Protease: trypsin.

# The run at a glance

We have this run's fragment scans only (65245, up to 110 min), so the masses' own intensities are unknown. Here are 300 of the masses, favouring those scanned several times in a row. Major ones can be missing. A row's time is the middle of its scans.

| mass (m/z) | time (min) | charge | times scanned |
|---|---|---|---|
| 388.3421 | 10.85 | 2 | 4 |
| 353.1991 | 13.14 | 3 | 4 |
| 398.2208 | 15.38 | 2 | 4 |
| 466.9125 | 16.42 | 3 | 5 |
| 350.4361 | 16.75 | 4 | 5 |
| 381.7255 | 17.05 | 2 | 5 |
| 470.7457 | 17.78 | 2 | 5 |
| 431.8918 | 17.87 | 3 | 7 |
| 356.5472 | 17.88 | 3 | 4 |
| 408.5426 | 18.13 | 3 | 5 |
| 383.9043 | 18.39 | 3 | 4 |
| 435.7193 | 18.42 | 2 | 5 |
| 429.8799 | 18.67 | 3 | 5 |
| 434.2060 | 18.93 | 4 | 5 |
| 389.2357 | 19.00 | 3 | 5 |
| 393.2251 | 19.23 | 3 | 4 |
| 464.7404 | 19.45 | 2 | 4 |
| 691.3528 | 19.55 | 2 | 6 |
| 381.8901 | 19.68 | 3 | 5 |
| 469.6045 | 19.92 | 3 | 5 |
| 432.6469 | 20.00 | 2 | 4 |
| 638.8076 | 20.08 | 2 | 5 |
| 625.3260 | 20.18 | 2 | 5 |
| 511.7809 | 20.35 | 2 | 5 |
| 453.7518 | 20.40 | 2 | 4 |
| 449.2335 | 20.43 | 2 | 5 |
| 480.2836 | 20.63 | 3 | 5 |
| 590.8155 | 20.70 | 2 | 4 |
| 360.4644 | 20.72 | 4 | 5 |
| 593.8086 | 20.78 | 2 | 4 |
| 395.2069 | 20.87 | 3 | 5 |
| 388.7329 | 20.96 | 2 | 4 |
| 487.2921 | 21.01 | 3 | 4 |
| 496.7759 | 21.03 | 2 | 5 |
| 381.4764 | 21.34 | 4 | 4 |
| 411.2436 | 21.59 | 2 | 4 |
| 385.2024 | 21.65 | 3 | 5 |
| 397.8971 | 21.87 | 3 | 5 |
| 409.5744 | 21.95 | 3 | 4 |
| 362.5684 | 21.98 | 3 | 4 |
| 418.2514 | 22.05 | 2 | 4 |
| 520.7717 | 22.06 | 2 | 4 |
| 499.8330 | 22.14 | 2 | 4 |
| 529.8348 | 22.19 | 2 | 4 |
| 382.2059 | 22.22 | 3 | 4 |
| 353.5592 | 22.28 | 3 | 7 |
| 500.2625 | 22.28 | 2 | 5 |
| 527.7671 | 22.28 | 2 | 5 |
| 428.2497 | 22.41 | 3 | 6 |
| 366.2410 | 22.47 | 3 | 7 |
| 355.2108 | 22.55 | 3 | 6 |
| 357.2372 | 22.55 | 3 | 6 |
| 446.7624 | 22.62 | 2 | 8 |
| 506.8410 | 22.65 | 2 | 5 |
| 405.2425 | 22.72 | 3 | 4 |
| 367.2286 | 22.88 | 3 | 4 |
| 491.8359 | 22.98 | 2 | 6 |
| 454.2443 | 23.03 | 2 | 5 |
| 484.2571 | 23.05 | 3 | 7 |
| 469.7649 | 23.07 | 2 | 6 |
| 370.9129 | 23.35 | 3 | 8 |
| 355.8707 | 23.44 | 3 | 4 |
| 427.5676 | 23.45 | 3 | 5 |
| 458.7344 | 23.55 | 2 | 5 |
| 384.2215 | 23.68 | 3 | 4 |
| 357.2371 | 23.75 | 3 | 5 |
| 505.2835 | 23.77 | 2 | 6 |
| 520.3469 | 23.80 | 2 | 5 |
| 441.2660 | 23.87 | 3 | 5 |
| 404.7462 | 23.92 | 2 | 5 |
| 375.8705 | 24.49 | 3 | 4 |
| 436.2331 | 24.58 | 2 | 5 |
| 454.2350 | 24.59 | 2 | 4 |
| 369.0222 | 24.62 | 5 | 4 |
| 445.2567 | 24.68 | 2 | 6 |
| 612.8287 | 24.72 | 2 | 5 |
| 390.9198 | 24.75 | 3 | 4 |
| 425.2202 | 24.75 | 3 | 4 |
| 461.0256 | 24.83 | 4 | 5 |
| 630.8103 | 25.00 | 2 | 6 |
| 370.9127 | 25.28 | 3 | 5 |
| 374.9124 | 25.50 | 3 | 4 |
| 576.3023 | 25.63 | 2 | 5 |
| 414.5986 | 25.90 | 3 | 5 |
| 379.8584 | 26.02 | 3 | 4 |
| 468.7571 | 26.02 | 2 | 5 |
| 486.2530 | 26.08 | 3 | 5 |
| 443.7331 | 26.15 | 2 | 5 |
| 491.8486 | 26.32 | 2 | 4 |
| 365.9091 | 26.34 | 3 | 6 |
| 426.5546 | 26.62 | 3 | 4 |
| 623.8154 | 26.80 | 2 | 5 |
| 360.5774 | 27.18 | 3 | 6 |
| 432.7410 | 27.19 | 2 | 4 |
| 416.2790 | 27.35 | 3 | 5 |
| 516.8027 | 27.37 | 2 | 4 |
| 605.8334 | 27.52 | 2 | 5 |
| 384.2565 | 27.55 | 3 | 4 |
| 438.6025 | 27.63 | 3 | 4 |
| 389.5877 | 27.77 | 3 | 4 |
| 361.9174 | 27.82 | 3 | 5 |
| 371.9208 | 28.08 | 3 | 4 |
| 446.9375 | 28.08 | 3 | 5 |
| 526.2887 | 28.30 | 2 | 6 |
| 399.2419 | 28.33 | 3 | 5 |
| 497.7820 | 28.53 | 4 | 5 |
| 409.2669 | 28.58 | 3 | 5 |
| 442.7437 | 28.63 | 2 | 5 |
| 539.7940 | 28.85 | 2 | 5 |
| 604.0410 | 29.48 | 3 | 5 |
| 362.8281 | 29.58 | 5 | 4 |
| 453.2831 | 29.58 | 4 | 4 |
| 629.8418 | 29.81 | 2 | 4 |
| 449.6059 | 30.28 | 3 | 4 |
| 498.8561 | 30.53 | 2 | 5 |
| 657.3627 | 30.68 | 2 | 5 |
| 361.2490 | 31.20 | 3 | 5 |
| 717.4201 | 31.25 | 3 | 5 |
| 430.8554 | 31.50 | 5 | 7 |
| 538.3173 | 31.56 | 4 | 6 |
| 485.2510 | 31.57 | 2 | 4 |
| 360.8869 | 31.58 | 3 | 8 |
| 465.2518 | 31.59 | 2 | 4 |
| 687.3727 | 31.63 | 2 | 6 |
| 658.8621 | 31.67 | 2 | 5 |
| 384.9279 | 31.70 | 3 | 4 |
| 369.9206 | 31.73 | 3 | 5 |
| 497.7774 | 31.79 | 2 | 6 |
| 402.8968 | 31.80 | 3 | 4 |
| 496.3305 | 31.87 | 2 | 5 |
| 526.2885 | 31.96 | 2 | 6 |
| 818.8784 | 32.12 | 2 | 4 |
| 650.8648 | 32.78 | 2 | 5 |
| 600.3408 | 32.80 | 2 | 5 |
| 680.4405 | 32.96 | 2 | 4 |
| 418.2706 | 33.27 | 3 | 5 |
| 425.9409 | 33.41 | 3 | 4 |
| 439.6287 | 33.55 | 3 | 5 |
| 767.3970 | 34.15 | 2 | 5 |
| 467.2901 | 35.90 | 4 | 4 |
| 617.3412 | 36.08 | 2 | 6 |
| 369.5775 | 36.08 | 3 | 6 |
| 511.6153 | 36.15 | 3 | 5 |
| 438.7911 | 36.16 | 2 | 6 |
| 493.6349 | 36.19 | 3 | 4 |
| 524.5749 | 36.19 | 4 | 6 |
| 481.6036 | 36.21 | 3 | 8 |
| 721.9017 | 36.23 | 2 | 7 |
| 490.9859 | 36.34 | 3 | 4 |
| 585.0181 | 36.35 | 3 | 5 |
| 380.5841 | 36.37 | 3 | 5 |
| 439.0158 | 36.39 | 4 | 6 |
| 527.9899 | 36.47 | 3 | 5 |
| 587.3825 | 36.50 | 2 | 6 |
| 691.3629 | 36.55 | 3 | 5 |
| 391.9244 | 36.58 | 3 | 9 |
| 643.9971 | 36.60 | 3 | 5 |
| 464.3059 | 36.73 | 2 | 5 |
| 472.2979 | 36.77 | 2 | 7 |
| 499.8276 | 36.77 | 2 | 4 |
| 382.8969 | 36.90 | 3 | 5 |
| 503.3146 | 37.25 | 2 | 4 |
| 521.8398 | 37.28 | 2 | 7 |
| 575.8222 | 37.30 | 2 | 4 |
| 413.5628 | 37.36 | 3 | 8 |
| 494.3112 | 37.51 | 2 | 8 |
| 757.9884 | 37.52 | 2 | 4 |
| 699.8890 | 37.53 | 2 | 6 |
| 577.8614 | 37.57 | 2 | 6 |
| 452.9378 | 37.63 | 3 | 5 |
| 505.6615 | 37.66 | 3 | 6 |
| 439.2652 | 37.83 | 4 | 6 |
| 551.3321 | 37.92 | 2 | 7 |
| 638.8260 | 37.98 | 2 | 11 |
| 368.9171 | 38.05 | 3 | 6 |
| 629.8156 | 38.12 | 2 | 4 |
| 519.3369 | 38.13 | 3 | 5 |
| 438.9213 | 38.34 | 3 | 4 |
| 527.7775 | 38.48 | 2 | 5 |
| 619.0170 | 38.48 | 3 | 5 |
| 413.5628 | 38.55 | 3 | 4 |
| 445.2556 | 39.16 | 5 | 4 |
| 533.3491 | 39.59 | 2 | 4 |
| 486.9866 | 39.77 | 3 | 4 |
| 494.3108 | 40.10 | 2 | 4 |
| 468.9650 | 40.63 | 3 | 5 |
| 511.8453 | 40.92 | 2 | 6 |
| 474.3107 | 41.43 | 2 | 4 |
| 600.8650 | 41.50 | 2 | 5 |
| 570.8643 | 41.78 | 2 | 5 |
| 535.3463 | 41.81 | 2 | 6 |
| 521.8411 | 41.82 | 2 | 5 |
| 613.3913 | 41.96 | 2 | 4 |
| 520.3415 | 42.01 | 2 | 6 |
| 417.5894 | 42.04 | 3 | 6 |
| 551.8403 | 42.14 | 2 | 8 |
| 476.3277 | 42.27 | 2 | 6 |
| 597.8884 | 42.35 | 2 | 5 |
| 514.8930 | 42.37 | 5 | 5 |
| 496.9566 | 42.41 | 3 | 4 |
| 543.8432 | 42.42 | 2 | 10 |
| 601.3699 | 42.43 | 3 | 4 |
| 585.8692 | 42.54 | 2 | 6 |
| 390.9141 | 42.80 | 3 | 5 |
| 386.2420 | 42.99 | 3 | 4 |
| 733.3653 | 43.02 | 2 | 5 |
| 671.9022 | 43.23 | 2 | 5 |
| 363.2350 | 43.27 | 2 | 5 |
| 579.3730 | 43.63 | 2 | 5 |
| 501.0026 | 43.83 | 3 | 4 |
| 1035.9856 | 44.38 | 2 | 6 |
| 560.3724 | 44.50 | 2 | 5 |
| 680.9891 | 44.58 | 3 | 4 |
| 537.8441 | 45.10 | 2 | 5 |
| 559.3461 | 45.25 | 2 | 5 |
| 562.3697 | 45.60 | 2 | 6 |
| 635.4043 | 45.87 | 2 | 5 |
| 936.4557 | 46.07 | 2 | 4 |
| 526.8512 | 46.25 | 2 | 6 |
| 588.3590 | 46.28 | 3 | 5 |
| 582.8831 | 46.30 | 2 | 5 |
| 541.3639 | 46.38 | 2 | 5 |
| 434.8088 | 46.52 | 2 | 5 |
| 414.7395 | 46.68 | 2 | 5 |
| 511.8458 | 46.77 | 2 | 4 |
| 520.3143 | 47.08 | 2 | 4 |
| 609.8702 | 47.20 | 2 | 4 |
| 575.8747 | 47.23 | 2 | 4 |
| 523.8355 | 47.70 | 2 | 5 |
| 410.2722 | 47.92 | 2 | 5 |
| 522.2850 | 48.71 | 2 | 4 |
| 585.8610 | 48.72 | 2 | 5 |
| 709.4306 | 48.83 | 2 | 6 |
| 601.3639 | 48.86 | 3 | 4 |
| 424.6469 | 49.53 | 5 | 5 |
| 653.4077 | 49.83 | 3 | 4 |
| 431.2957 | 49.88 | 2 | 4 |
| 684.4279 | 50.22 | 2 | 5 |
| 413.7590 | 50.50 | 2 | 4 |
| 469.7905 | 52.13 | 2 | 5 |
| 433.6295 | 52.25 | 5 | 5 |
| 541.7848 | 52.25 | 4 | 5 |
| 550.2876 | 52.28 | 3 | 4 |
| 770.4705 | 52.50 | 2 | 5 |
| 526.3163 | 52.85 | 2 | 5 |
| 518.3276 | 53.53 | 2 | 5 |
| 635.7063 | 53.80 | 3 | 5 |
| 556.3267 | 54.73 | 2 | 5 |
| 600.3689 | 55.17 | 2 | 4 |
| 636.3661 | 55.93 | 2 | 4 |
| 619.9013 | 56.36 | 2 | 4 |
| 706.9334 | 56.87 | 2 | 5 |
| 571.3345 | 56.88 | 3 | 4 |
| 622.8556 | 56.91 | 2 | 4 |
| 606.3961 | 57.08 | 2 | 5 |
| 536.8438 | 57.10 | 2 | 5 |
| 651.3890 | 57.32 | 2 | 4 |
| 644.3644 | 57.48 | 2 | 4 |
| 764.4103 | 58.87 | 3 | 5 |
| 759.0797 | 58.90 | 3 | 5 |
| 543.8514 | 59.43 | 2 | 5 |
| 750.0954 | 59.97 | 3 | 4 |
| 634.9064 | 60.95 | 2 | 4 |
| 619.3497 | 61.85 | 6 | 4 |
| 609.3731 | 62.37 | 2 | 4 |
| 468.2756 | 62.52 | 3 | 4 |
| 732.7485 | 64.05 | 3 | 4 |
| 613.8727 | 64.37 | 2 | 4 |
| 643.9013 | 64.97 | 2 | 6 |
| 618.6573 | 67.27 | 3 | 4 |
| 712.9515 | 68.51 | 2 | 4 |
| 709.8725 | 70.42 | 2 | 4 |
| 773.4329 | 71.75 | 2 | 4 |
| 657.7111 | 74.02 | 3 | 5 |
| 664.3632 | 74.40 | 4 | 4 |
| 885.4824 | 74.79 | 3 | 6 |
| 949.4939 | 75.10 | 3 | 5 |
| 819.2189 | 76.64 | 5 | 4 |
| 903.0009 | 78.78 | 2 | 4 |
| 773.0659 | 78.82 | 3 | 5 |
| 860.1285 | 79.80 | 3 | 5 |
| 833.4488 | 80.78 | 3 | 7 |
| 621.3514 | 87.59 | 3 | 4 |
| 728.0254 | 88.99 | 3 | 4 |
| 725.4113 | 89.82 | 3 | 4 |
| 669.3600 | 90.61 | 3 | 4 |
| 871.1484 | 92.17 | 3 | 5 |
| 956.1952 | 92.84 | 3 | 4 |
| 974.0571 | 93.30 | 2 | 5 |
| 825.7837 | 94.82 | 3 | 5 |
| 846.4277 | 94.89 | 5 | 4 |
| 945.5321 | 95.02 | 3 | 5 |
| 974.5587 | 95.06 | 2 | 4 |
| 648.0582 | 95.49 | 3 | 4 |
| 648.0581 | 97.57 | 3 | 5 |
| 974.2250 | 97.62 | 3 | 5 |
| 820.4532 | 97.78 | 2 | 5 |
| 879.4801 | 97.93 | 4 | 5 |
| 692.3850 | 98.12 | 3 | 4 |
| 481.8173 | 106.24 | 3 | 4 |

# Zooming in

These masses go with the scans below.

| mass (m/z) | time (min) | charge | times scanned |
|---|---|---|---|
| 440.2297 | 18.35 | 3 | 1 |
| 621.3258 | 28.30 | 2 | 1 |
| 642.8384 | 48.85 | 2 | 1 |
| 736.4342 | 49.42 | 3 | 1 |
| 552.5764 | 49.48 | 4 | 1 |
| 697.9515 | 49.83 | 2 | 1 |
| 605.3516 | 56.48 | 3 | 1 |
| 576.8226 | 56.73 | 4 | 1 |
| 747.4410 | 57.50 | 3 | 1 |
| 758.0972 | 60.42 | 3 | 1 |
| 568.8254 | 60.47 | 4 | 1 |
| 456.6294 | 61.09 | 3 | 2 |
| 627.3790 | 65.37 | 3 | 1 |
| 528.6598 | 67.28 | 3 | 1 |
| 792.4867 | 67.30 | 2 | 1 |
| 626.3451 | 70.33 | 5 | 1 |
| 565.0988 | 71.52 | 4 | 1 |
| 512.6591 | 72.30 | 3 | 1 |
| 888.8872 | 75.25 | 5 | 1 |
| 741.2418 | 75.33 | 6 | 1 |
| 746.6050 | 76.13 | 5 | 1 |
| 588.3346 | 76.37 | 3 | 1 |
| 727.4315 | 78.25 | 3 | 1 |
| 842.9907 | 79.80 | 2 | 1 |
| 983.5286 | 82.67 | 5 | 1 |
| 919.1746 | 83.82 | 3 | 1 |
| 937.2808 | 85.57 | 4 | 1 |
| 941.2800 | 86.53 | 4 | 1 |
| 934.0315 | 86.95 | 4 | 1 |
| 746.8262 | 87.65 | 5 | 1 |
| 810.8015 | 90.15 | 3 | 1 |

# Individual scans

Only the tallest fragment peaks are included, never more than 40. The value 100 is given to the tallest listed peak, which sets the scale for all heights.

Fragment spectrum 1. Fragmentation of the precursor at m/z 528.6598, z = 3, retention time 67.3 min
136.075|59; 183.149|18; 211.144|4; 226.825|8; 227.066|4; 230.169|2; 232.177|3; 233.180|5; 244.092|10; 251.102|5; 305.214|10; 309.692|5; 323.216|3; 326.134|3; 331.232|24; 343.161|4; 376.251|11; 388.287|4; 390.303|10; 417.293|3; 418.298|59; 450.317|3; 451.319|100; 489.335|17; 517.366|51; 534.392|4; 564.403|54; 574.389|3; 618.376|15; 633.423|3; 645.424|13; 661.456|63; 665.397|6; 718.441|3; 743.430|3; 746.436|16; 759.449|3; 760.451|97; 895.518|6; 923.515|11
Proposed peptide: [+304.2071]-LVQDYPIK[+304.2071] (prob. 0.99)
Matched peaks: 136.08 imm Y; 183.15 PI-28 internal; 211.14 PI internal; 244.09 QD internal; 305.21 whole tag; 331.23 y3^2+; 343.16 VQD internal; 390.30 a1; 418.30 b1; 451.32 y1; 517.37 b2; 564.40 y2; 645.42 b3; 661.46 y3; 743.43 b4-17; 760.45 b4; 895.52 a5; 923.52 b5

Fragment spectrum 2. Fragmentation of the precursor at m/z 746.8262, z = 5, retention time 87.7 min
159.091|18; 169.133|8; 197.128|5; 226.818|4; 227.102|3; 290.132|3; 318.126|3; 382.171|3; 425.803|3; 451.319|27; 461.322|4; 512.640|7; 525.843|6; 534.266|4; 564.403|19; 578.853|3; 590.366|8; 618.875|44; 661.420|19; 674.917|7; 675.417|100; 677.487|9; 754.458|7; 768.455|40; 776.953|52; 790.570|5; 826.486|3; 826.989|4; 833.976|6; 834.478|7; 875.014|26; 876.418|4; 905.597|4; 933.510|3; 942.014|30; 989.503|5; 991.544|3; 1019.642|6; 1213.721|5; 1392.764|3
Proposed peptide: [+304.2071]-LK[+304.2071]AEEGIWMTDVPVPELGHNDLLIK[+304.2071] (prob. 0.99)
Matched peaks: 159.09 imm W; 169.13 VP-28 internal; 197.13 VP internal; 227.10 PE internal; 290.13 WM-28 internal; 318.13 WM internal; 425.80 b2^2+; 451.32 y1; 461.32 b3^2+; 525.84 b4^2+; 534.27 PELGH internal; 564.40 y2; 578.85 y7^2+; 590.37 b5^2+; 618.88 b6^2+; 675.42 b7^2+; 677.49 y3; 768.46 b8^2+; 776.95 y11^2+; 790.57 y4; 826.49 y12^2+; 826.99 y12^2+ 13C; 833.98 b9^2+; 834.48 b9^2+ 13C; 875.01 y13^2+; 905.60 y5; 942.01 b11^2+; 991.54 b12^2+; 1019.64 y6; 1213.72 y8

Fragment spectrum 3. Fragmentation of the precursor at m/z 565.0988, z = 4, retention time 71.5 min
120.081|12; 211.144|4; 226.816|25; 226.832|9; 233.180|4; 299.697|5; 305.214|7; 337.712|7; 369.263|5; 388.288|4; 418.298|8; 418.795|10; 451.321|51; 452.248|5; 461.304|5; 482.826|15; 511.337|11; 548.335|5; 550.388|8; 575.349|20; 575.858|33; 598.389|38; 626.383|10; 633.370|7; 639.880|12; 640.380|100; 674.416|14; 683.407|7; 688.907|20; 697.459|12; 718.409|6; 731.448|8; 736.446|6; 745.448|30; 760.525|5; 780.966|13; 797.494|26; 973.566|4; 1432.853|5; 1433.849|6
Proposed peptide: [+304.2071]-K[+304.2071]VQGEEPLAVFK[+304.2071] (prob. 0.99)
Matched peaks: 120.08 imm F; 211.14 PL internal; 299.70 y2^2+; 305.21 whole tag; 369.26 b1^2+; 418.80 b2^2+; 451.32 y1; 482.83 b3^2+; 511.34 b4^2+; 575.86 b5^2+; 598.39 y2; 640.38 b6^2+; 688.91 b7^2+; 697.46 y3; 736.45 b8-18^2+; 745.45 b8^2+; 780.97 b9^2+

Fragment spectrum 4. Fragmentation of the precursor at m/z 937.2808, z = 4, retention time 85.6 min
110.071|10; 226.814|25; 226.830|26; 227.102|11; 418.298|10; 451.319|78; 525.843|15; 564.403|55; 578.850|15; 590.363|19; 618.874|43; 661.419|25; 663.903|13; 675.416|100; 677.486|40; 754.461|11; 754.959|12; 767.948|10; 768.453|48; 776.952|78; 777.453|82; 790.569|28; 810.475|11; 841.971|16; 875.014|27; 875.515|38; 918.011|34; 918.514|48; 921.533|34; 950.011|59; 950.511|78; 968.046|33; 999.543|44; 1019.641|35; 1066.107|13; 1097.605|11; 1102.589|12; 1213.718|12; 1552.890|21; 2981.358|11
Compared with scan 2, the neutral mass is about 16.00 Da heavier. Shared peaks include scan 2's y2, y3, y4, y6, y7^2+, y8, y11^2+ and y13^2+. Shifted by that mass, divided by the ion's charge: scan 2's b9^2+ to 841.97, b11^2+ to 950.01, b12^2+ to 999.54.
Proposed peptide: [+304.2071]-LK[+304.2071]AEEGIWM[+15.9949]TDVPVPELGHNDLLIK[+304.2071] (prob. 0.99)
Matched peaks: 110.07 imm H; 227.10 PE internal; 418.30 b1; 451.32 y1; 525.84 b4^2+; 564.40 y2; 578.85 y7^2+; 590.36 b5^2+; 618.87 b6^2+; 663.90 y9^2+; 675.42 b7^2+; 677.49 y3; 767.95 y11-18^2+; 768.45 b8^2+; 776.95 y11^2+; 777.45 y11^2+ 13C; 790.57 y4; 841.97 b9^2+; 875.01 y13^2+; 875.52 y13^2+ 13C; 950.01 b11^2+; 950.51 b11^2+ 13C; 999.54 b12^2+; 1019.64 y6; 1097.61 b14^2+; 1213.72 y8; 1552.89 y11

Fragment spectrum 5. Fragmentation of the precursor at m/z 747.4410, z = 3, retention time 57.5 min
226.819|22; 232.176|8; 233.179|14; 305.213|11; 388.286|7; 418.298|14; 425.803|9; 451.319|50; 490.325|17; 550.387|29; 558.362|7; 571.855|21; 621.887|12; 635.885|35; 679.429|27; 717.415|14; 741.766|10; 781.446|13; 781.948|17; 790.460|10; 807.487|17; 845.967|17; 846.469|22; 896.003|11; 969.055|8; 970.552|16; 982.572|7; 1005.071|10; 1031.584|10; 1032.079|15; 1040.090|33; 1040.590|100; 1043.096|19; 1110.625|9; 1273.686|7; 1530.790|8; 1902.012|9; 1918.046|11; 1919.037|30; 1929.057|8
Proposed peptide: [+304.2071]-LK[+304.2071]EYQYQEVK[+304.2071] (prob. 0.99)
Matched peaks: 305.21 whole tag; 418.30 b1; 425.80 b2^2+; 451.32 y1; 490.33 b3^2+; 550.39 y2; 571.86 b4^2+; 635.89 b5^2+; 679.43 y3; 717.42 b6^2+; 741.77 precursor-17^3+; 781.45 b7^2+; 781.95 b7^2+ 13C; 790.46 y4-17; 807.49 y4; 845.97 b8^2+; 846.47 b8^2+ 13C; 970.55 y5

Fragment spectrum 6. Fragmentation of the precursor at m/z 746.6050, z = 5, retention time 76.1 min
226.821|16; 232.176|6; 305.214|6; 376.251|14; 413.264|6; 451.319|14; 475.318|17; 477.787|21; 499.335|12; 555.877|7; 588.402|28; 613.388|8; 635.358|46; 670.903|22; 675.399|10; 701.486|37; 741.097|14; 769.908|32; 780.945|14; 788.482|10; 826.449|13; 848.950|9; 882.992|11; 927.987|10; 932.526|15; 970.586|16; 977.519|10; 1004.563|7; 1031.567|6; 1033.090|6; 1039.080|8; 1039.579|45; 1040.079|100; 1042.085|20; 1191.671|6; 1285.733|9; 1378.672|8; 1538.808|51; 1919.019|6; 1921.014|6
Proposed peptide: [+304.2071]-IEQLFQQPHDGVTGVNTGYDDLNK[+304.2071]K[+304.2071] (prob. 0.99)
Matched peaks: 305.21 whole tag; 451.32 y1; 499.34 y3^2+; 555.88 y4^2+; 613.39 y5^2+; 670.90 y6^2+; 675.40 b3; 780.95 y8^2+; 788.48 b4; 848.95 b12^2+; 927.99 b14^2+; 977.52 b15^2+; 1191.67 b7
Probable co-eluting peptide: [+304.2071]-AVLLPGDLSDEK[+304.2071]FAR [z=3] - 475.32 b2; 588.40 b3; 701.49 b4; 970.59 b7; 1285.73 b10; 1538.81 y11

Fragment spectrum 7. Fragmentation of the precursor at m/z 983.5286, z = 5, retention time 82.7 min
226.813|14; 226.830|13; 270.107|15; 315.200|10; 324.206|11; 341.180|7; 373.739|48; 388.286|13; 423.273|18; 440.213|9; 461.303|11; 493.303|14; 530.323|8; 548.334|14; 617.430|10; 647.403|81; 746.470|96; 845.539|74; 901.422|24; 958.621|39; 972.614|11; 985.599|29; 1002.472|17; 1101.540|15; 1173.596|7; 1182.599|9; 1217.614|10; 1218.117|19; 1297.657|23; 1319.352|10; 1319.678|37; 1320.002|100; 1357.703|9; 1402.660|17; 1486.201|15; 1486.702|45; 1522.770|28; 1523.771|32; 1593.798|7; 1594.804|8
Proposed peptide: [+304.2071]-GVSVVVLPGDVALK[+304.2071]PAPEGATMHWYHAPQPVVTPEEEELR (prob. 0.90)
Matched peaks: 270.11 PGD internal; 440.21 PGDVA internal; 461.30 b2; 530.32 b3-18; 548.33 b3; 617.43 ALK[+304.2071] internal; 647.40 b4; 746.47 b5; 845.54 b6; 901.42 y7; 958.62 b7; 1002.47 y8; 1101.54 y9; 1182.60 y10-18; 1297.66 y11; 1486.20 y26^2+; 1486.70 y26^2+ 13C; 1522.77 y13; 1523.77 y13 13C; 1593.80 y14; 1594.80 y14 13C

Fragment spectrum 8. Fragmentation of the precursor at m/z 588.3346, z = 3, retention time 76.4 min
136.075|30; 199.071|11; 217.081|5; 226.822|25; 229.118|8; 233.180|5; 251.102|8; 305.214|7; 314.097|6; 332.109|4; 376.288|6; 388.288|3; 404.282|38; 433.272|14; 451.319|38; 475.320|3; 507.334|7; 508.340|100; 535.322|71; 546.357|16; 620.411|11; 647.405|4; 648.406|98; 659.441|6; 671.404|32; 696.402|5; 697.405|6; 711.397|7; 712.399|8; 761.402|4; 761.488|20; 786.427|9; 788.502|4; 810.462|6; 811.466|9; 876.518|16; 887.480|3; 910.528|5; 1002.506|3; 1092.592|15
Proposed peptide: [+304.2071]-VMLIDTDYGK[+304.2071] (prob. 0.99)
Matched peaks: 136.08 imm Y; 199.07 DT-18 internal; 217.08 DT internal; 229.12 ID internal; 305.21 whole tag; 314.10 DTD-18 internal; 332.11 DTD internal; 376.29 a1; 404.28 b1; 451.32 y1; 508.34 y2; 535.32 b2; 620.41 a3; 648.41 b3; 671.40 y3; 761.49 b4; 786.43 y4; 876.52 b5; 887.48 y5; 1002.51 y6; 1092.59 b7

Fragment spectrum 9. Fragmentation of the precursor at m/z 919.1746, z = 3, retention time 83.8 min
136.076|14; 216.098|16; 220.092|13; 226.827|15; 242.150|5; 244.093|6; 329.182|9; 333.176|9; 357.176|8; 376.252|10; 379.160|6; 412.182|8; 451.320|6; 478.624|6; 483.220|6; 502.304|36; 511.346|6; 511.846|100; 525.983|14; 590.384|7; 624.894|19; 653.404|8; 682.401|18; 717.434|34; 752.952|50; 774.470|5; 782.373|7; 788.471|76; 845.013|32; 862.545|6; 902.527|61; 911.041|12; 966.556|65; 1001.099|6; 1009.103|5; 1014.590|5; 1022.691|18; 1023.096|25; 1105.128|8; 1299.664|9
Proposed peptide: [+304.2071]-ATLK[+304.2071]PEGQAALDQLYSQLSN (prob. 0.99)
Matched peaks: 136.08 imm Y; 216.10 SQ internal; 220.09 y2; 242.15 QL internal; 244.09 DQ internal; 329.18 SQL internal; 333.18 y3; 357.18 LDQ internal; 376.25 b1; 379.16 YSQ internal; 412.18 PEGQ internal; 483.22 PEGQA internal; 511.85 b4^2+; 590.38 b3; 624.89 b6^2+; 653.40 b7^2+; 717.43 b8^2+; 752.95 b9^2+; 788.47 b10^2+; 845.01 b11^2+; 902.53 b12^2+; 966.56 b13^2+; 1014.59 b14-17^2+; 1022.69 b4; 1023.10 b14^2+

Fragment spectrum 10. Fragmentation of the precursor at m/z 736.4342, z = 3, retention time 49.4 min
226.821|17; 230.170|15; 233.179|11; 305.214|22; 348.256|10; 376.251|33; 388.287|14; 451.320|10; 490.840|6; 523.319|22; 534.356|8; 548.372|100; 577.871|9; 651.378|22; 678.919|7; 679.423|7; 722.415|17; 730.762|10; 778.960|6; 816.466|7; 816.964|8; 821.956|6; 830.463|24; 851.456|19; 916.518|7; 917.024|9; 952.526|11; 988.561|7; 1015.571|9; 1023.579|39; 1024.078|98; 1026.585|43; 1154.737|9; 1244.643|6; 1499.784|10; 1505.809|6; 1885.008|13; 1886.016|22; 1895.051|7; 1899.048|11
Proposed peptide: [+304.2071]-AFQAETTSSK[+304.2071]PK[+304.2071] (prob. 0.99)
Matched peaks: 305.21 whole tag; 348.26 a1; 376.25 b1; 451.32 y1; 490.84 y3^2+; 523.32 b2; 534.36 y4^2+; 548.37 y2; 577.87 y5^2+; 651.38 b3; 678.92 y7^2+; 679.42 y7^2+ 13C; 722.42 b4; 730.76 precursor-17^3+; 778.96 y9^2+; 821.96 b10-17^2+; 830.46 b10^2+; 851.46 b5; 916.52 y11^2+; 917.02 y11^2+ 13C; 1154.74 y5

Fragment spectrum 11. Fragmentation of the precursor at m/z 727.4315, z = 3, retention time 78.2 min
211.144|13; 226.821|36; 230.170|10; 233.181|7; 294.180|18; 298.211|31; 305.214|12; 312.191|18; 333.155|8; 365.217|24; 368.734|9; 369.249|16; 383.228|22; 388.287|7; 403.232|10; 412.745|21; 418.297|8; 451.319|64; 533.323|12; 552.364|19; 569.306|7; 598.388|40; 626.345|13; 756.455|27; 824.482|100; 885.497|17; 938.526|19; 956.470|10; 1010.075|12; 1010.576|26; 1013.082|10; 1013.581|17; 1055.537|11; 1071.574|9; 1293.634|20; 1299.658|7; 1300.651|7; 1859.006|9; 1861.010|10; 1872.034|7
Proposed peptide: [+304.2071]-LDMYEVIEK[+304.2071]K[+304.2071] (prob. 0.99)
Matched peaks: 305.21 whole tag; 418.30 b1; 451.32 y1; 533.32 b2; 824.48 y8^2+; 956.47 b5; 1055.54 b6

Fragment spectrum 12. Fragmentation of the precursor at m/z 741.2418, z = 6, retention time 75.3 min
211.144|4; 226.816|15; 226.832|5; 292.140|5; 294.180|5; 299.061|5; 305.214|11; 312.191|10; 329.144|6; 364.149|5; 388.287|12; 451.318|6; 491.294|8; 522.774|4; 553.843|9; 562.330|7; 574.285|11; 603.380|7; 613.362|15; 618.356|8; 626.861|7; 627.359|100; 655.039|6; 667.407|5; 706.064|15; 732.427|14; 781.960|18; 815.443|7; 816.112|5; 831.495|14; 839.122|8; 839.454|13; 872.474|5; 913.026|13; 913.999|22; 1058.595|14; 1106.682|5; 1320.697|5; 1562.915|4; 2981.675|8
Proposed peptide: [+304.2071]-WAGDSK[+304.2071]PLTFDVAEQAPGHYVGTAQVGETVIK[+304.2071]R via the M+2 peak (prob. 0.90)
Matched peaks: 211.14 PL internal; 292.14 PGH internal; 294.18 PLT-18 internal; 305.21 whole tag; 312.19 PLT internal; 329.14 AEQ internal; 364.15 TFD internal; 491.29 b1; 553.84 y7^2+; 562.33 b2; 574.29 PLTFD internal; 603.38 y8^2+; 618.36 b6-18^2+; 627.36 b6^2+; 667.41 y9^2+; 706.06 y17^3+; 732.43 b8^2+; 781.96 y12^2+; 815.44 y20^3+; 831.50 y13^2+; 839.12 y21^3+; 839.45 y21^3+ 13C; 913.03 y14^2+; 914.00 b11^2+; 1058.60 y17^2+; 1106.68 y7; 1562.92 y12

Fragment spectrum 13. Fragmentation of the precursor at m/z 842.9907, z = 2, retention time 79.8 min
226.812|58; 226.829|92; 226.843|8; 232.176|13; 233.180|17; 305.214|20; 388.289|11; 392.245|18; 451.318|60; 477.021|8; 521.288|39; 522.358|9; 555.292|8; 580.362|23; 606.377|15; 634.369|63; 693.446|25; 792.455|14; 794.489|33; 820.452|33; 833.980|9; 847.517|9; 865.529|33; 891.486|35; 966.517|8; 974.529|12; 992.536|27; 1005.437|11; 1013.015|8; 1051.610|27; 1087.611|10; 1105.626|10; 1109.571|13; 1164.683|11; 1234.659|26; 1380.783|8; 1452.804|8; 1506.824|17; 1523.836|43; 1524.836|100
Proposed peptide: [+304.2071]-SELWATLEK[+304.2071] (prob. 0.99)
Matched peaks: 305.21 whole tag; 392.25 b1; 451.32 y1; 521.29 b2; 580.36 y2; 606.38 a3; 634.37 b3; 693.45 y3; 792.46 a4; 794.49 y4; 820.45 b4; 833.98 precursor-18^2+; 847.52 y5-18; 865.53 y5; 891.49 b5; 974.53 b6-18; 992.54 b6; 1051.61 y6; 1087.61 b7-18; 1105.63 b7; 1164.68 y7; 1234.66 b8

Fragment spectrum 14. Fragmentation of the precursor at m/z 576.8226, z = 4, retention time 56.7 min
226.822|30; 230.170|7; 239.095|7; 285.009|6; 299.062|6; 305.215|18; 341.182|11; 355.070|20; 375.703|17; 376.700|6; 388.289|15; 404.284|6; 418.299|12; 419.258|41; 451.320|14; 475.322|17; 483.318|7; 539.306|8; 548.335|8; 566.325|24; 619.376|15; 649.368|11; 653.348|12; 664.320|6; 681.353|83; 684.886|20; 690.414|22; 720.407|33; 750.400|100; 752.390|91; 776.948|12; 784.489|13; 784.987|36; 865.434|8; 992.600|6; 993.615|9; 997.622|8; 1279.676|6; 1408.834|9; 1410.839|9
Proposed peptide: [+304.2071]-NFDALAAK[+304.2071]DPNNIHR (prob. 0.99)
Matched peaks: 305.22 whole tag; 375.70 y6^2+; 419.26 b1; 539.31 y4; 548.34 K[+304.2071]D internal; 566.33 b2; 619.38 AK[+304.2071]D internal; 649.37 y8^2+; 653.35 y5; 664.32 b3-17; 681.35 b3; 684.89 y9^2+; 690.41 AAK[+304.2071]D internal; 720.41 y10^2+; 750.40 y6; 752.39 b4; 776.95 y11^2+; 865.43 y7

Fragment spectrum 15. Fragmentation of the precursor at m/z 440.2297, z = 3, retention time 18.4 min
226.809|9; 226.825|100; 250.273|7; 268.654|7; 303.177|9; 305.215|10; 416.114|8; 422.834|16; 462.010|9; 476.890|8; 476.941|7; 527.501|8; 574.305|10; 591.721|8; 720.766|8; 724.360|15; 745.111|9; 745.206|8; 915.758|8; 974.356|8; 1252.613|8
Proposed peptide: unknown

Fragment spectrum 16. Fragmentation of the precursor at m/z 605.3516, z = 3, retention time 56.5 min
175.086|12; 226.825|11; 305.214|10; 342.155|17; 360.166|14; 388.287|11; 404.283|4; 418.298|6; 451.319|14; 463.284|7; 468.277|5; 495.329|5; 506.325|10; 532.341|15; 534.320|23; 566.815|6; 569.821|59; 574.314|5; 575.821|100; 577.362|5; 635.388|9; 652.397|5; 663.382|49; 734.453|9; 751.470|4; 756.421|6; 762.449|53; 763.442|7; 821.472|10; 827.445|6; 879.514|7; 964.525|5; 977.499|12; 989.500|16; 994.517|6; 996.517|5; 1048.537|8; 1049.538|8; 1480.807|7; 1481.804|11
Proposed peptide: no reliable match

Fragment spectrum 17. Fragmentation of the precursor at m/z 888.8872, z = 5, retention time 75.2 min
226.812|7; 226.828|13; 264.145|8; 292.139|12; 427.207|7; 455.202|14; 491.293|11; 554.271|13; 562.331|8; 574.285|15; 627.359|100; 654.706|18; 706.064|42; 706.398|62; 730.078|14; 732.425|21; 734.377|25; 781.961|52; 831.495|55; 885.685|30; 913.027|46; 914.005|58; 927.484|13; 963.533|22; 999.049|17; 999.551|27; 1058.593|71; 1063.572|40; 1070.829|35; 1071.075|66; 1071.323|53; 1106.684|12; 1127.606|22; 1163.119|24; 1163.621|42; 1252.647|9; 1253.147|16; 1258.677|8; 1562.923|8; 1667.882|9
Proposed peptide: [+304.2071]-WAGDSK[+304.2071]PLTFDVAEQAPGHYVGTAQVGETVIK[+304.2071]R (prob. 0.99)
Matched peaks: 292.14 PGH internal; 455.20 PGHY internal; 491.29 b1; 554.27 PGHYV internal; 562.33 b2; 574.29 PLTFD internal; 627.36 b6^2+; 654.71 y15^3+; 706.06 y17^3+; 706.40 y17^3+ 13C; 732.43 b8^2+; 734.38 b4; 781.96 y12^2+; 831.50 y13^2+; 913.03 y14^2+; 914.01 b11^2+; 963.53 b12^2+; 999.05 b13^2+; 999.55 b13^2+ 13C; 1058.59 y17^2+; 1063.57 b14^2+; 1106.68 y7; 1127.61 b15^2+; 1163.12 b16^2+; 1163.62 b16^2+ 13C; 1562.92 y12; 1667.88 b26^2+

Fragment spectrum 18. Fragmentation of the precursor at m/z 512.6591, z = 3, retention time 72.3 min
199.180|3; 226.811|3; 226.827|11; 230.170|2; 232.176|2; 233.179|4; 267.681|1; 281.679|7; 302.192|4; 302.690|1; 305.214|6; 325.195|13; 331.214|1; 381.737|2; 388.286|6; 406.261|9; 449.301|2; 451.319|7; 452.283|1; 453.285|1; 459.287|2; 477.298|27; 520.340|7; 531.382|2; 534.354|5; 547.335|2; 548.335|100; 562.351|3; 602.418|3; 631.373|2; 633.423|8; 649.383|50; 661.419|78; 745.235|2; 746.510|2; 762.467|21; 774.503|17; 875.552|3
Proposed peptide: [+304.2071]-TAAILLDT[-18.0106]K[+304.2071] (prob. 0.85); other (prob. 0.15)
Matched peaks: 267.68 y2^2+; 305.21 whole tag; 325.20 y3^2+; 381.74 y4^2+; 406.26 b1; 449.30 a2; 451.32 y1; 459.29 b2-18; 477.30 b2; 520.34 a3; 534.35 y2; 548.34 b3; 631.37 y3-18; 633.42 a4; 649.38 y3; 661.42 b4; 746.51 a5; 762.47 y4; 774.50 b5; 875.55 y5

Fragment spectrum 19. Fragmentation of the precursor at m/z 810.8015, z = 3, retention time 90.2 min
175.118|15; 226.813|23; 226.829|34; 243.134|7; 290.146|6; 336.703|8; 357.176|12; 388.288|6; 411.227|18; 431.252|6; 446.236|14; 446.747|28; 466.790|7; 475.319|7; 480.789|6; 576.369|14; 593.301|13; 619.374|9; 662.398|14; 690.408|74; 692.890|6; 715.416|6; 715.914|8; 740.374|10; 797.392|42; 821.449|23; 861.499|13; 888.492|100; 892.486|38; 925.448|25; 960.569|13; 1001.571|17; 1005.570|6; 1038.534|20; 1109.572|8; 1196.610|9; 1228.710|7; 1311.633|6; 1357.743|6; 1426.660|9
Proposed peptide: LEK[+304.2071]GEVLENLIPEAFAVVR (prob. 0.99)
Matched peaks: 175.12 y1; 243.13 b2; 357.18 LEN internal; 431.25 b5^2+; 480.79 b6^2+; 619.37 EK[+304.2071]G internal; 662.40 y6; 715.42 b10^2+; 715.91 b10^2+ 13C; 861.50 b5; 888.49 y8; 960.57 b6; 1001.57 y9; 1228.71 y11; 1357.74 y12

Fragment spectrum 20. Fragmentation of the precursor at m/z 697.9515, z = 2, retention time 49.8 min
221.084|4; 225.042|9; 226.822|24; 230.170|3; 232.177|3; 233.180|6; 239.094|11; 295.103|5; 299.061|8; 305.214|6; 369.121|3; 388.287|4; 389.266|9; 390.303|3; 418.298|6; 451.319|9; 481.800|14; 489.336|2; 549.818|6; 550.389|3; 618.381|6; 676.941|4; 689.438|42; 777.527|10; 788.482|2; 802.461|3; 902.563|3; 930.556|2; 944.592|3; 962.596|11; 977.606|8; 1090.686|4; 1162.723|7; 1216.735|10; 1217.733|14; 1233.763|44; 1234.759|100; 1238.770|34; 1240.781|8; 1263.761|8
Proposed peptide: [+304.2071]-LAEGIRK[+304.2071] (prob. 0.90)
Matched peaks: 305.21 whole tag; 389.27 y4^2+; 390.30 a1; 418.30 b1; 451.32 y1; 489.34 b2; 618.38 b3; 689.44 precursor-17^2+; 777.53 y4; 788.48 b5; 944.59 b6; 977.61 y6

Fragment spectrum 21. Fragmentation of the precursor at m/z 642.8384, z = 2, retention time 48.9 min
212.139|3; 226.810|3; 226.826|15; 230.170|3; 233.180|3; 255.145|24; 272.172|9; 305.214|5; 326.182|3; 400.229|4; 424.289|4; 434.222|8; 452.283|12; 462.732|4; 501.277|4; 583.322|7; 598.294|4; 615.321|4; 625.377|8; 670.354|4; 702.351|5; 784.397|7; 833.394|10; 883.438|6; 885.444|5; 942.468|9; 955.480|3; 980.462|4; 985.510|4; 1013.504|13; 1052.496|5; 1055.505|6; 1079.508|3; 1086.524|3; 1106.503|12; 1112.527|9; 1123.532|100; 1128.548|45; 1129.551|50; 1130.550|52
Proposed peptide: [+304.2071]-FMSNTGAPR (prob. 0.99)
Matched peaks: 255.15 y2-17; 272.17 y2; 305.21 whole tag; 326.18 y3-17; 400.23 y4; 424.29 a1; 452.28 b1; 501.28 y5; 583.32 b2; 598.29 y6-17; 615.32 y6; 670.35 b3; 702.35 y7; 784.40 b4; 833.39 y8; 885.44 b5; 942.47 b6; 985.51 a7; 1013.50 b7

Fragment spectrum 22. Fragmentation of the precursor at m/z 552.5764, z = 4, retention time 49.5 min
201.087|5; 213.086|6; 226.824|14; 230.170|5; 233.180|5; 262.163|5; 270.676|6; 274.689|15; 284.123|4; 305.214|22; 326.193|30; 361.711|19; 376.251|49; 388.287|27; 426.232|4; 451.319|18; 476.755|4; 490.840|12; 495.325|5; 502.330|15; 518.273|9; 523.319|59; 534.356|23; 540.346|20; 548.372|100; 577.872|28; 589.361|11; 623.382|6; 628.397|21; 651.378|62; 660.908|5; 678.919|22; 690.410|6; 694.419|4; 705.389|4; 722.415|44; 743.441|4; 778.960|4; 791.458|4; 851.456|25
The same neutral mass as scan 10, in a different charge state and at about the same time. The peaks in common include scan 10's b5, y1, y2, y3^2+, y4^2+, y5^2+, y7^2+ and y9^2+.
Proposed peptide: [+304.2071]-AFQAETTSSK[+304.2071]PK[+304.2071] (prob. 0.99)
Matched peaks: 201.09 AE internal; 274.69 y2^2+; 305.21 whole tag; 376.25 b1; 451.32 y1; 490.84 y3^2+; 495.33 a2; 523.32 b2; 534.36 y4^2+; 548.37 y2; 577.87 y5^2+; 623.38 a3; 628.40 y6^2+; 651.38 b3; 678.92 y7^2+; 694.42 a4; 705.39 b4-17; 722.42 b4; 743.44 y8^2+; 778.96 y9^2+; 851.46 b5

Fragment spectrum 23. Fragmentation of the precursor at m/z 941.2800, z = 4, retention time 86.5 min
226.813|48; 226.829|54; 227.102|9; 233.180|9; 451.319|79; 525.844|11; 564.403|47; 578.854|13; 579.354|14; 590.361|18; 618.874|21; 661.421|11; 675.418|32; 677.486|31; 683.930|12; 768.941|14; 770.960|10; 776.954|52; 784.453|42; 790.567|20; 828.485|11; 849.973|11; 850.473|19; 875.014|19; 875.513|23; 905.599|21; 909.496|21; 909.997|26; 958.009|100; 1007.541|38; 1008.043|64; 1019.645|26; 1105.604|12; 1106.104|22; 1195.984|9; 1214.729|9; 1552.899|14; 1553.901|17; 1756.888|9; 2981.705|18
Compared with scan 2, this peptide measures about 32.00 Da heavier. The peaks in common include scan 2's y2, y3, y4, y5, y6, y7^2+, y11^2+ and y13^2+. Moved by the same mass, divided by the ion's charge: scan 2's b8^2+ to 784.45, b9^2+ to 849.97, b11^2+ to 958.01, b12^2+ to 1007.54.
Proposed peptide: [+304.2071]-LK[+304.2071]AEEGIW[+31.9898]MTDVPVPELGHNDLLIK[+304.2071] (prob. 0.90)
Matched peaks: 227.10 PE internal; 451.32 y1; 525.84 b4^2+; 564.40 y2; 578.85 y7^2+; 579.35 y7^2+ 13C; 590.36 b5^2+; 618.87 b6^2+; 675.42 b7^2+; 677.49 y3; 776.95 y11^2+; 784.45 b8^2+; 790.57 y4; 849.97 b9^2+; 850.47 b9^2+ 13C; 875.01 y13^2+; 875.51 y13^2+ 13C; 905.60 y5; 958.01 b11^2+; 1007.54 b12^2+; 1008.04 b12^2+ 13C; 1019.65 y6; 1105.60 b14^2+; 1106.10 b14^2+ 13C; 1552.90 y11; 1553.90 y11 13C

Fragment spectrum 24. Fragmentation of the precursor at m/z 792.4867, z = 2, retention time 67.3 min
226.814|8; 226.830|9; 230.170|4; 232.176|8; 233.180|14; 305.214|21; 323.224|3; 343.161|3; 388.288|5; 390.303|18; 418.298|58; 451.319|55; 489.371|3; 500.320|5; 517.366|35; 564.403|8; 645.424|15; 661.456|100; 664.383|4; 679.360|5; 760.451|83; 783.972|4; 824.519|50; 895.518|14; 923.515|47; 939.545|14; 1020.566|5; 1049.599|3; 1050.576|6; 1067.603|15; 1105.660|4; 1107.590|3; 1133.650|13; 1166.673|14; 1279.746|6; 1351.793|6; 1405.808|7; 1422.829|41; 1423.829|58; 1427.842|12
Same neutral mass as scan 1, at another charge and at about the same time. The peaks in common include that scan's b1, b2, b3, b4, b5, y1, y2 and y3.
Proposed peptide: [+304.2071]-LVQDYPIK[+304.2071] (prob. 0.99)
Matched peaks: 305.21 whole tag; 343.16 VQD internal; 390.30 a1; 418.30 b1; 451.32 y1; 489.37 a2; 517.37 b2; 564.40 y2; 645.42 b3; 661.46 y3; 760.45 b4; 783.97 precursor-17^2+; 824.52 y4; 895.52 a5; 923.52 b5; 939.55 y5; 1020.57 b6; 1049.60 y6-18; 1050.58 y6-17; 1067.60 y6; 1105.66 a7; 1133.65 b7; 1166.67 y7

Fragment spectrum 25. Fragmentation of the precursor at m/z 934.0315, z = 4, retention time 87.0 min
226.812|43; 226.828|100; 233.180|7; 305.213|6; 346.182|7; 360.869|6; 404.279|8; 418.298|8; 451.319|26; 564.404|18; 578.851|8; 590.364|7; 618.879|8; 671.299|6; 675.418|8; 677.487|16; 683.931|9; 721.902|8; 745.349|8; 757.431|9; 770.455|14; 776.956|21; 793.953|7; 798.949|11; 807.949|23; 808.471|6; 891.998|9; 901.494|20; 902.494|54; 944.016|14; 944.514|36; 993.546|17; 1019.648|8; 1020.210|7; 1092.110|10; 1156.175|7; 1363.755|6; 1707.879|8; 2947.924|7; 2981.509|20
Proposed peptide: [+304.2071]-LK[+304.2071]AEEGIWMTDVPVPELGHNDLLIK[+304.2071] via the M+3 peak (prob. 0.90)
Matched peaks: 305.21 whole tag; 418.30 b1; 451.32 y1; 564.40 y2; 578.85 y7^2+; 590.36 b5^2+; 618.88 b6^2+; 675.42 b7^2+; 677.49 y3; 776.96 y11^2+; 1019.65 y6

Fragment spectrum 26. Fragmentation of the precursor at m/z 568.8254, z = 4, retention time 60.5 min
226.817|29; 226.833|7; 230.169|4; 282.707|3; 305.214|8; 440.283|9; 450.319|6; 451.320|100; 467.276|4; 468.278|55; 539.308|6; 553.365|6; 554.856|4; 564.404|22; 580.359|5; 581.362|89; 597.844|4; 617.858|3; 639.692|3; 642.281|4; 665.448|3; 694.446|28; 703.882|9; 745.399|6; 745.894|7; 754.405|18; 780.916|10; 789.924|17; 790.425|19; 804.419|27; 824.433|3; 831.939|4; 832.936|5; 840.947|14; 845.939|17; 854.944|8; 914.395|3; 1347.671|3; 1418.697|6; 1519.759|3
Proposed peptide: [+304.2071]-YIIAGTDRPDSNTLK[+304.2071] (prob. 0.99)
Matched peaks: 282.71 y2^2+; 305.21 whole tag; 440.28 a1; 451.32 y1; 468.28 b1; 553.37 a2; 564.40 y2; 581.36 b2; 597.84 b8^2+; 617.86 y8^2+; 665.45 y3; 694.45 b3; 703.88 b10^2+; 745.40 y11-18^2+; 745.89 y11-17^2+; 754.41 y11^2+; 780.92 y12-18^2+; 789.92 y12^2+; 790.43 y12^2+ 13C; 804.42 b12^2+; 845.94 b13-18^2+; 854.94 b13^2+

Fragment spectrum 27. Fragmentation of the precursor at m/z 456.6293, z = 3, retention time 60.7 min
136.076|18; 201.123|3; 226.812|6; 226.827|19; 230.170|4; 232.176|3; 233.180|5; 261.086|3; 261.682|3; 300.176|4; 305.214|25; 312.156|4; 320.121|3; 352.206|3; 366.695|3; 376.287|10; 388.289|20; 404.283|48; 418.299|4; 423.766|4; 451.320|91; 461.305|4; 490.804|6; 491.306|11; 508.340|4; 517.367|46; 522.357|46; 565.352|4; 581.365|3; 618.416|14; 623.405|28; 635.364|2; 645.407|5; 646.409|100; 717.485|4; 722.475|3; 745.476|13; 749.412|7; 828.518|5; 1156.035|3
Proposed peptide: [+304.2071]-VIEVTAK[+304.2071] (prob. 0.99)
Matched peaks: 201.12 VT internal; 261.68 y2^2+; 305.21 whole tag; 376.29 a1; 404.28 b1; 451.32 y1; 517.37 b2; 522.36 y2; 618.42 a3; 623.41 y3; 646.41 b3; 717.49 a4; 722.48 y4; 745.48 b4; 828.52 b5-18

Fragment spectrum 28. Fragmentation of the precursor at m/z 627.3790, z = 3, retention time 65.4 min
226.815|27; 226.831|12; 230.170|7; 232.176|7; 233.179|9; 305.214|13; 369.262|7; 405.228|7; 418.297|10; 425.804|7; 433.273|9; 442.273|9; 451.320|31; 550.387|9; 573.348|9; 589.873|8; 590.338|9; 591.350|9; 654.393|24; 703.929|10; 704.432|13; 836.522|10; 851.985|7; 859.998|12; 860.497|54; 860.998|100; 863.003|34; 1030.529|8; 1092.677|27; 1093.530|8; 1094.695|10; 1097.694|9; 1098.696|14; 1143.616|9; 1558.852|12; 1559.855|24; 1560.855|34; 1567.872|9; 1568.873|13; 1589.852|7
Proposed peptide: [+304.2071]-K[+304.2071]LAQEEVWIR (prob. 0.90)
Matched peaks: 305.21 whole tag; 369.26 b1^2+; 425.80 b2^2+; 573.35 y4; 589.87 b5^2+; 654.39 b6^2+; 703.93 b7^2+; 704.43 b7^2+ 13C; 1030.53 y8; 1143.62 y9

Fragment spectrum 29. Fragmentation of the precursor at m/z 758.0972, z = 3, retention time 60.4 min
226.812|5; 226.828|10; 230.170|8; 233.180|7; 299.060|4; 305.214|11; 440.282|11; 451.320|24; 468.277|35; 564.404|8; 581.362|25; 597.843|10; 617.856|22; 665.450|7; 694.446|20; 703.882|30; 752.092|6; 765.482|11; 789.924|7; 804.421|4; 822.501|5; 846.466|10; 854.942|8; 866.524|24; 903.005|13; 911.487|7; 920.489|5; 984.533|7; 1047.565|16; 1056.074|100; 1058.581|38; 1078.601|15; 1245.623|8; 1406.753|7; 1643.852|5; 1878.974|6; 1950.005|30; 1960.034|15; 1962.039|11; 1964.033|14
Same neutral mass as scan 26, at another charge and at about the same time. Shared peaks include scan 26's b10^2+, b12^2+, b13^2+, y1, y2, y3, y8^2+ and y12^2+.
Proposed peptide: [+304.2071]-YIIAGTDRPDSNTLK[+304.2071] (prob. 0.99)
Matched peaks: 305.21 whole tag; 440.28 a1; 451.32 y1; 468.28 b1; 564.40 y2; 581.36 b2; 597.84 b8^2+; 617.86 y8^2+; 665.45 y3; 694.45 b3; 703.88 b10^2+; 752.09 precursor-18^3+; 765.48 b4; 789.92 y12^2+; 804.42 b12^2+; 822.50 b5; 846.47 y13^2+; 854.94 b13^2+; 866.52 y5; 903.01 y14^2+; 911.49 b14^2+; 1078.60 y7; 1406.75 b10

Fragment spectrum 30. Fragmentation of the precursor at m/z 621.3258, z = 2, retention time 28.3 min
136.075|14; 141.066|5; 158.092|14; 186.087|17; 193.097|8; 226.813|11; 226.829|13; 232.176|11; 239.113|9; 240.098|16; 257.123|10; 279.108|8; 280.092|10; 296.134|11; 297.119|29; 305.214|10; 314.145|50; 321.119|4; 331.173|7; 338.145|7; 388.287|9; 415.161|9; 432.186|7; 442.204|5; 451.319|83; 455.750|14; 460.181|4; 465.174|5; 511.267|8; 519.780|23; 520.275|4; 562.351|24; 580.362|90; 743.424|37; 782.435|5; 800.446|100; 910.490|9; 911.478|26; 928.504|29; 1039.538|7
Proposed peptide: NAQQGYEK[+304.2071] (prob. 0.99)
Matched peaks: 136.08 imm Y; 158.09 a2; 186.09 b2; 257.12 QQ internal; 296.13 b3-18; 297.12 b3-17; 305.21 whole tag; 314.15 b3; 442.20 b4; 451.32 y1; 455.75 y5-18^2+; 519.78 y6-18^2+; 520.28 y6-17^2+; 562.35 y2-18; 580.36 y2; 743.42 y3; 782.44 y4-18; 800.45 y4; 910.49 y5-18; 911.48 y5-17; 928.50 y5; 1039.54 y6-17

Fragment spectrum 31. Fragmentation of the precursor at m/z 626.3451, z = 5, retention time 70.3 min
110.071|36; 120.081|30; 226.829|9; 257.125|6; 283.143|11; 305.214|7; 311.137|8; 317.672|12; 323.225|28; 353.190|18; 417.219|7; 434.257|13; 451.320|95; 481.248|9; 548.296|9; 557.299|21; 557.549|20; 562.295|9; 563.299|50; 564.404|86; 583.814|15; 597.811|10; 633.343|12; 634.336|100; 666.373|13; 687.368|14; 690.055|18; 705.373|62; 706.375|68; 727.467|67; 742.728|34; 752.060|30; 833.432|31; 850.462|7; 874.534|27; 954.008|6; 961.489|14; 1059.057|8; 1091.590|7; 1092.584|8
Proposed peptide: unassigned

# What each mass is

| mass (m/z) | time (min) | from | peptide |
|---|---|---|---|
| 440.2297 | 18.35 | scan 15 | not assigned |
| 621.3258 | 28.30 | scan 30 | NAQQGYEK[+304.2071] |
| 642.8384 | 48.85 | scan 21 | [+304.2071]-FMSNTGAPR |
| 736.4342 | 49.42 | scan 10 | [+304.2071]-AFQAETTSSK[+304.2071]PK[+304.2071] |
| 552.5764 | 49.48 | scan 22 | [+304.2071]-AFQAETTSSK[+304.2071]PK[+304.2071] |
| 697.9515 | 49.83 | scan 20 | [+304.2071]-LAEGIRK[+304.2071] |
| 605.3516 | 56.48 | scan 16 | not assigned |
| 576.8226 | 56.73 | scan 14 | [+304.2071]-NFDALAAK[+304.2071]DPNNIHR |
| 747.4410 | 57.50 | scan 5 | [+304.2071]-LK[+304.2071]EYQYQEVK[+304.2071] |
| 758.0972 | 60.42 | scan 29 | [+304.2071]-YIIAGTDRPDSNTLK[+304.2071] |
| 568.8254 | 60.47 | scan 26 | [+304.2071]-YIIAGTDRPDSNTLK[+304.2071] |
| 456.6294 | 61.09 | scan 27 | [+304.2071]-VIEVTAK[+304.2071] |
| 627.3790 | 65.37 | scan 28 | [+304.2071]-K[+304.2071]LAQEEVWIR |
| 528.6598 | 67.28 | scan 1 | [+304.2071]-LVQDYPIK[+304.2071] |
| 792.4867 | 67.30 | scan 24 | [+304.2071]-LVQDYPIK[+304.2071] |
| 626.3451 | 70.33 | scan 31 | not assigned |
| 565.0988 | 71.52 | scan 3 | [+304.2071]-K[+304.2071]VQGEEPLAVFK[+304.2071] |
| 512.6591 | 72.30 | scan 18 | [+304.2071]-TAAILLDT[-18.0106]K[+304.2071] |
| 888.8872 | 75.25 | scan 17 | [+304.2071]-WAGDSK[+304.2071]PLTFDVAEQAPGHYVGTAQVGETVIK[+304.2071]R |
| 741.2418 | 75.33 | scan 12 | [+304.2071]-WAGDSK[+304.2071]PLTFDVAEQAPGHYVGTAQVGETVIK[+304.2071]R via the M+2 peak |
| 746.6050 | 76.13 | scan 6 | [+304.2071]-IEQLFQQPHDGVTGVNTGYDDLNK[+304.2071]K[+304.2071] |
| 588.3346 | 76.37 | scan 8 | [+304.2071]-VMLIDTDYGK[+304.2071] |
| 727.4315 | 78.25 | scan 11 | [+304.2071]-LDMYEVIEK[+304.2071]K[+304.2071] |
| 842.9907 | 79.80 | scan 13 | [+304.2071]-SELWATLEK[+304.2071] |
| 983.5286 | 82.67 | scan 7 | [+304.2071]-GVSVVVLPGDVALK[+304.2071]PAPEGATMHWYHAPQPVVTPEEEELR |
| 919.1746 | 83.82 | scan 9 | [+304.2071]-ATLK[+304.2071]PEGQAALDQLYSQLSN |
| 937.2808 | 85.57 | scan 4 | [+304.2071]-LK[+304.2071]AEEGIWM[+15.9949]TDVPVPELGHNDLLIK[+304.2071] |
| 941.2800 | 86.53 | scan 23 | [+304.2071]-LK[+304.2071]AEEGIW[+31.9898]MTDVPVPELGHNDLLIK[+304.2071] |
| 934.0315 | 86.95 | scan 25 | [+304.2071]-LK[+304.2071]AEEGIWMTDVPVPELGHNDLLIK[+304.2071] via the M+3 peak |
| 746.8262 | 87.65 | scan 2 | [+304.2071]-LK[+304.2071]AEEGIWMTDVPVPELGHNDLLIK[+304.2071] |
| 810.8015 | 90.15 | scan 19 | LEK[+304.2071]GEVLENLIPEAFAVVR |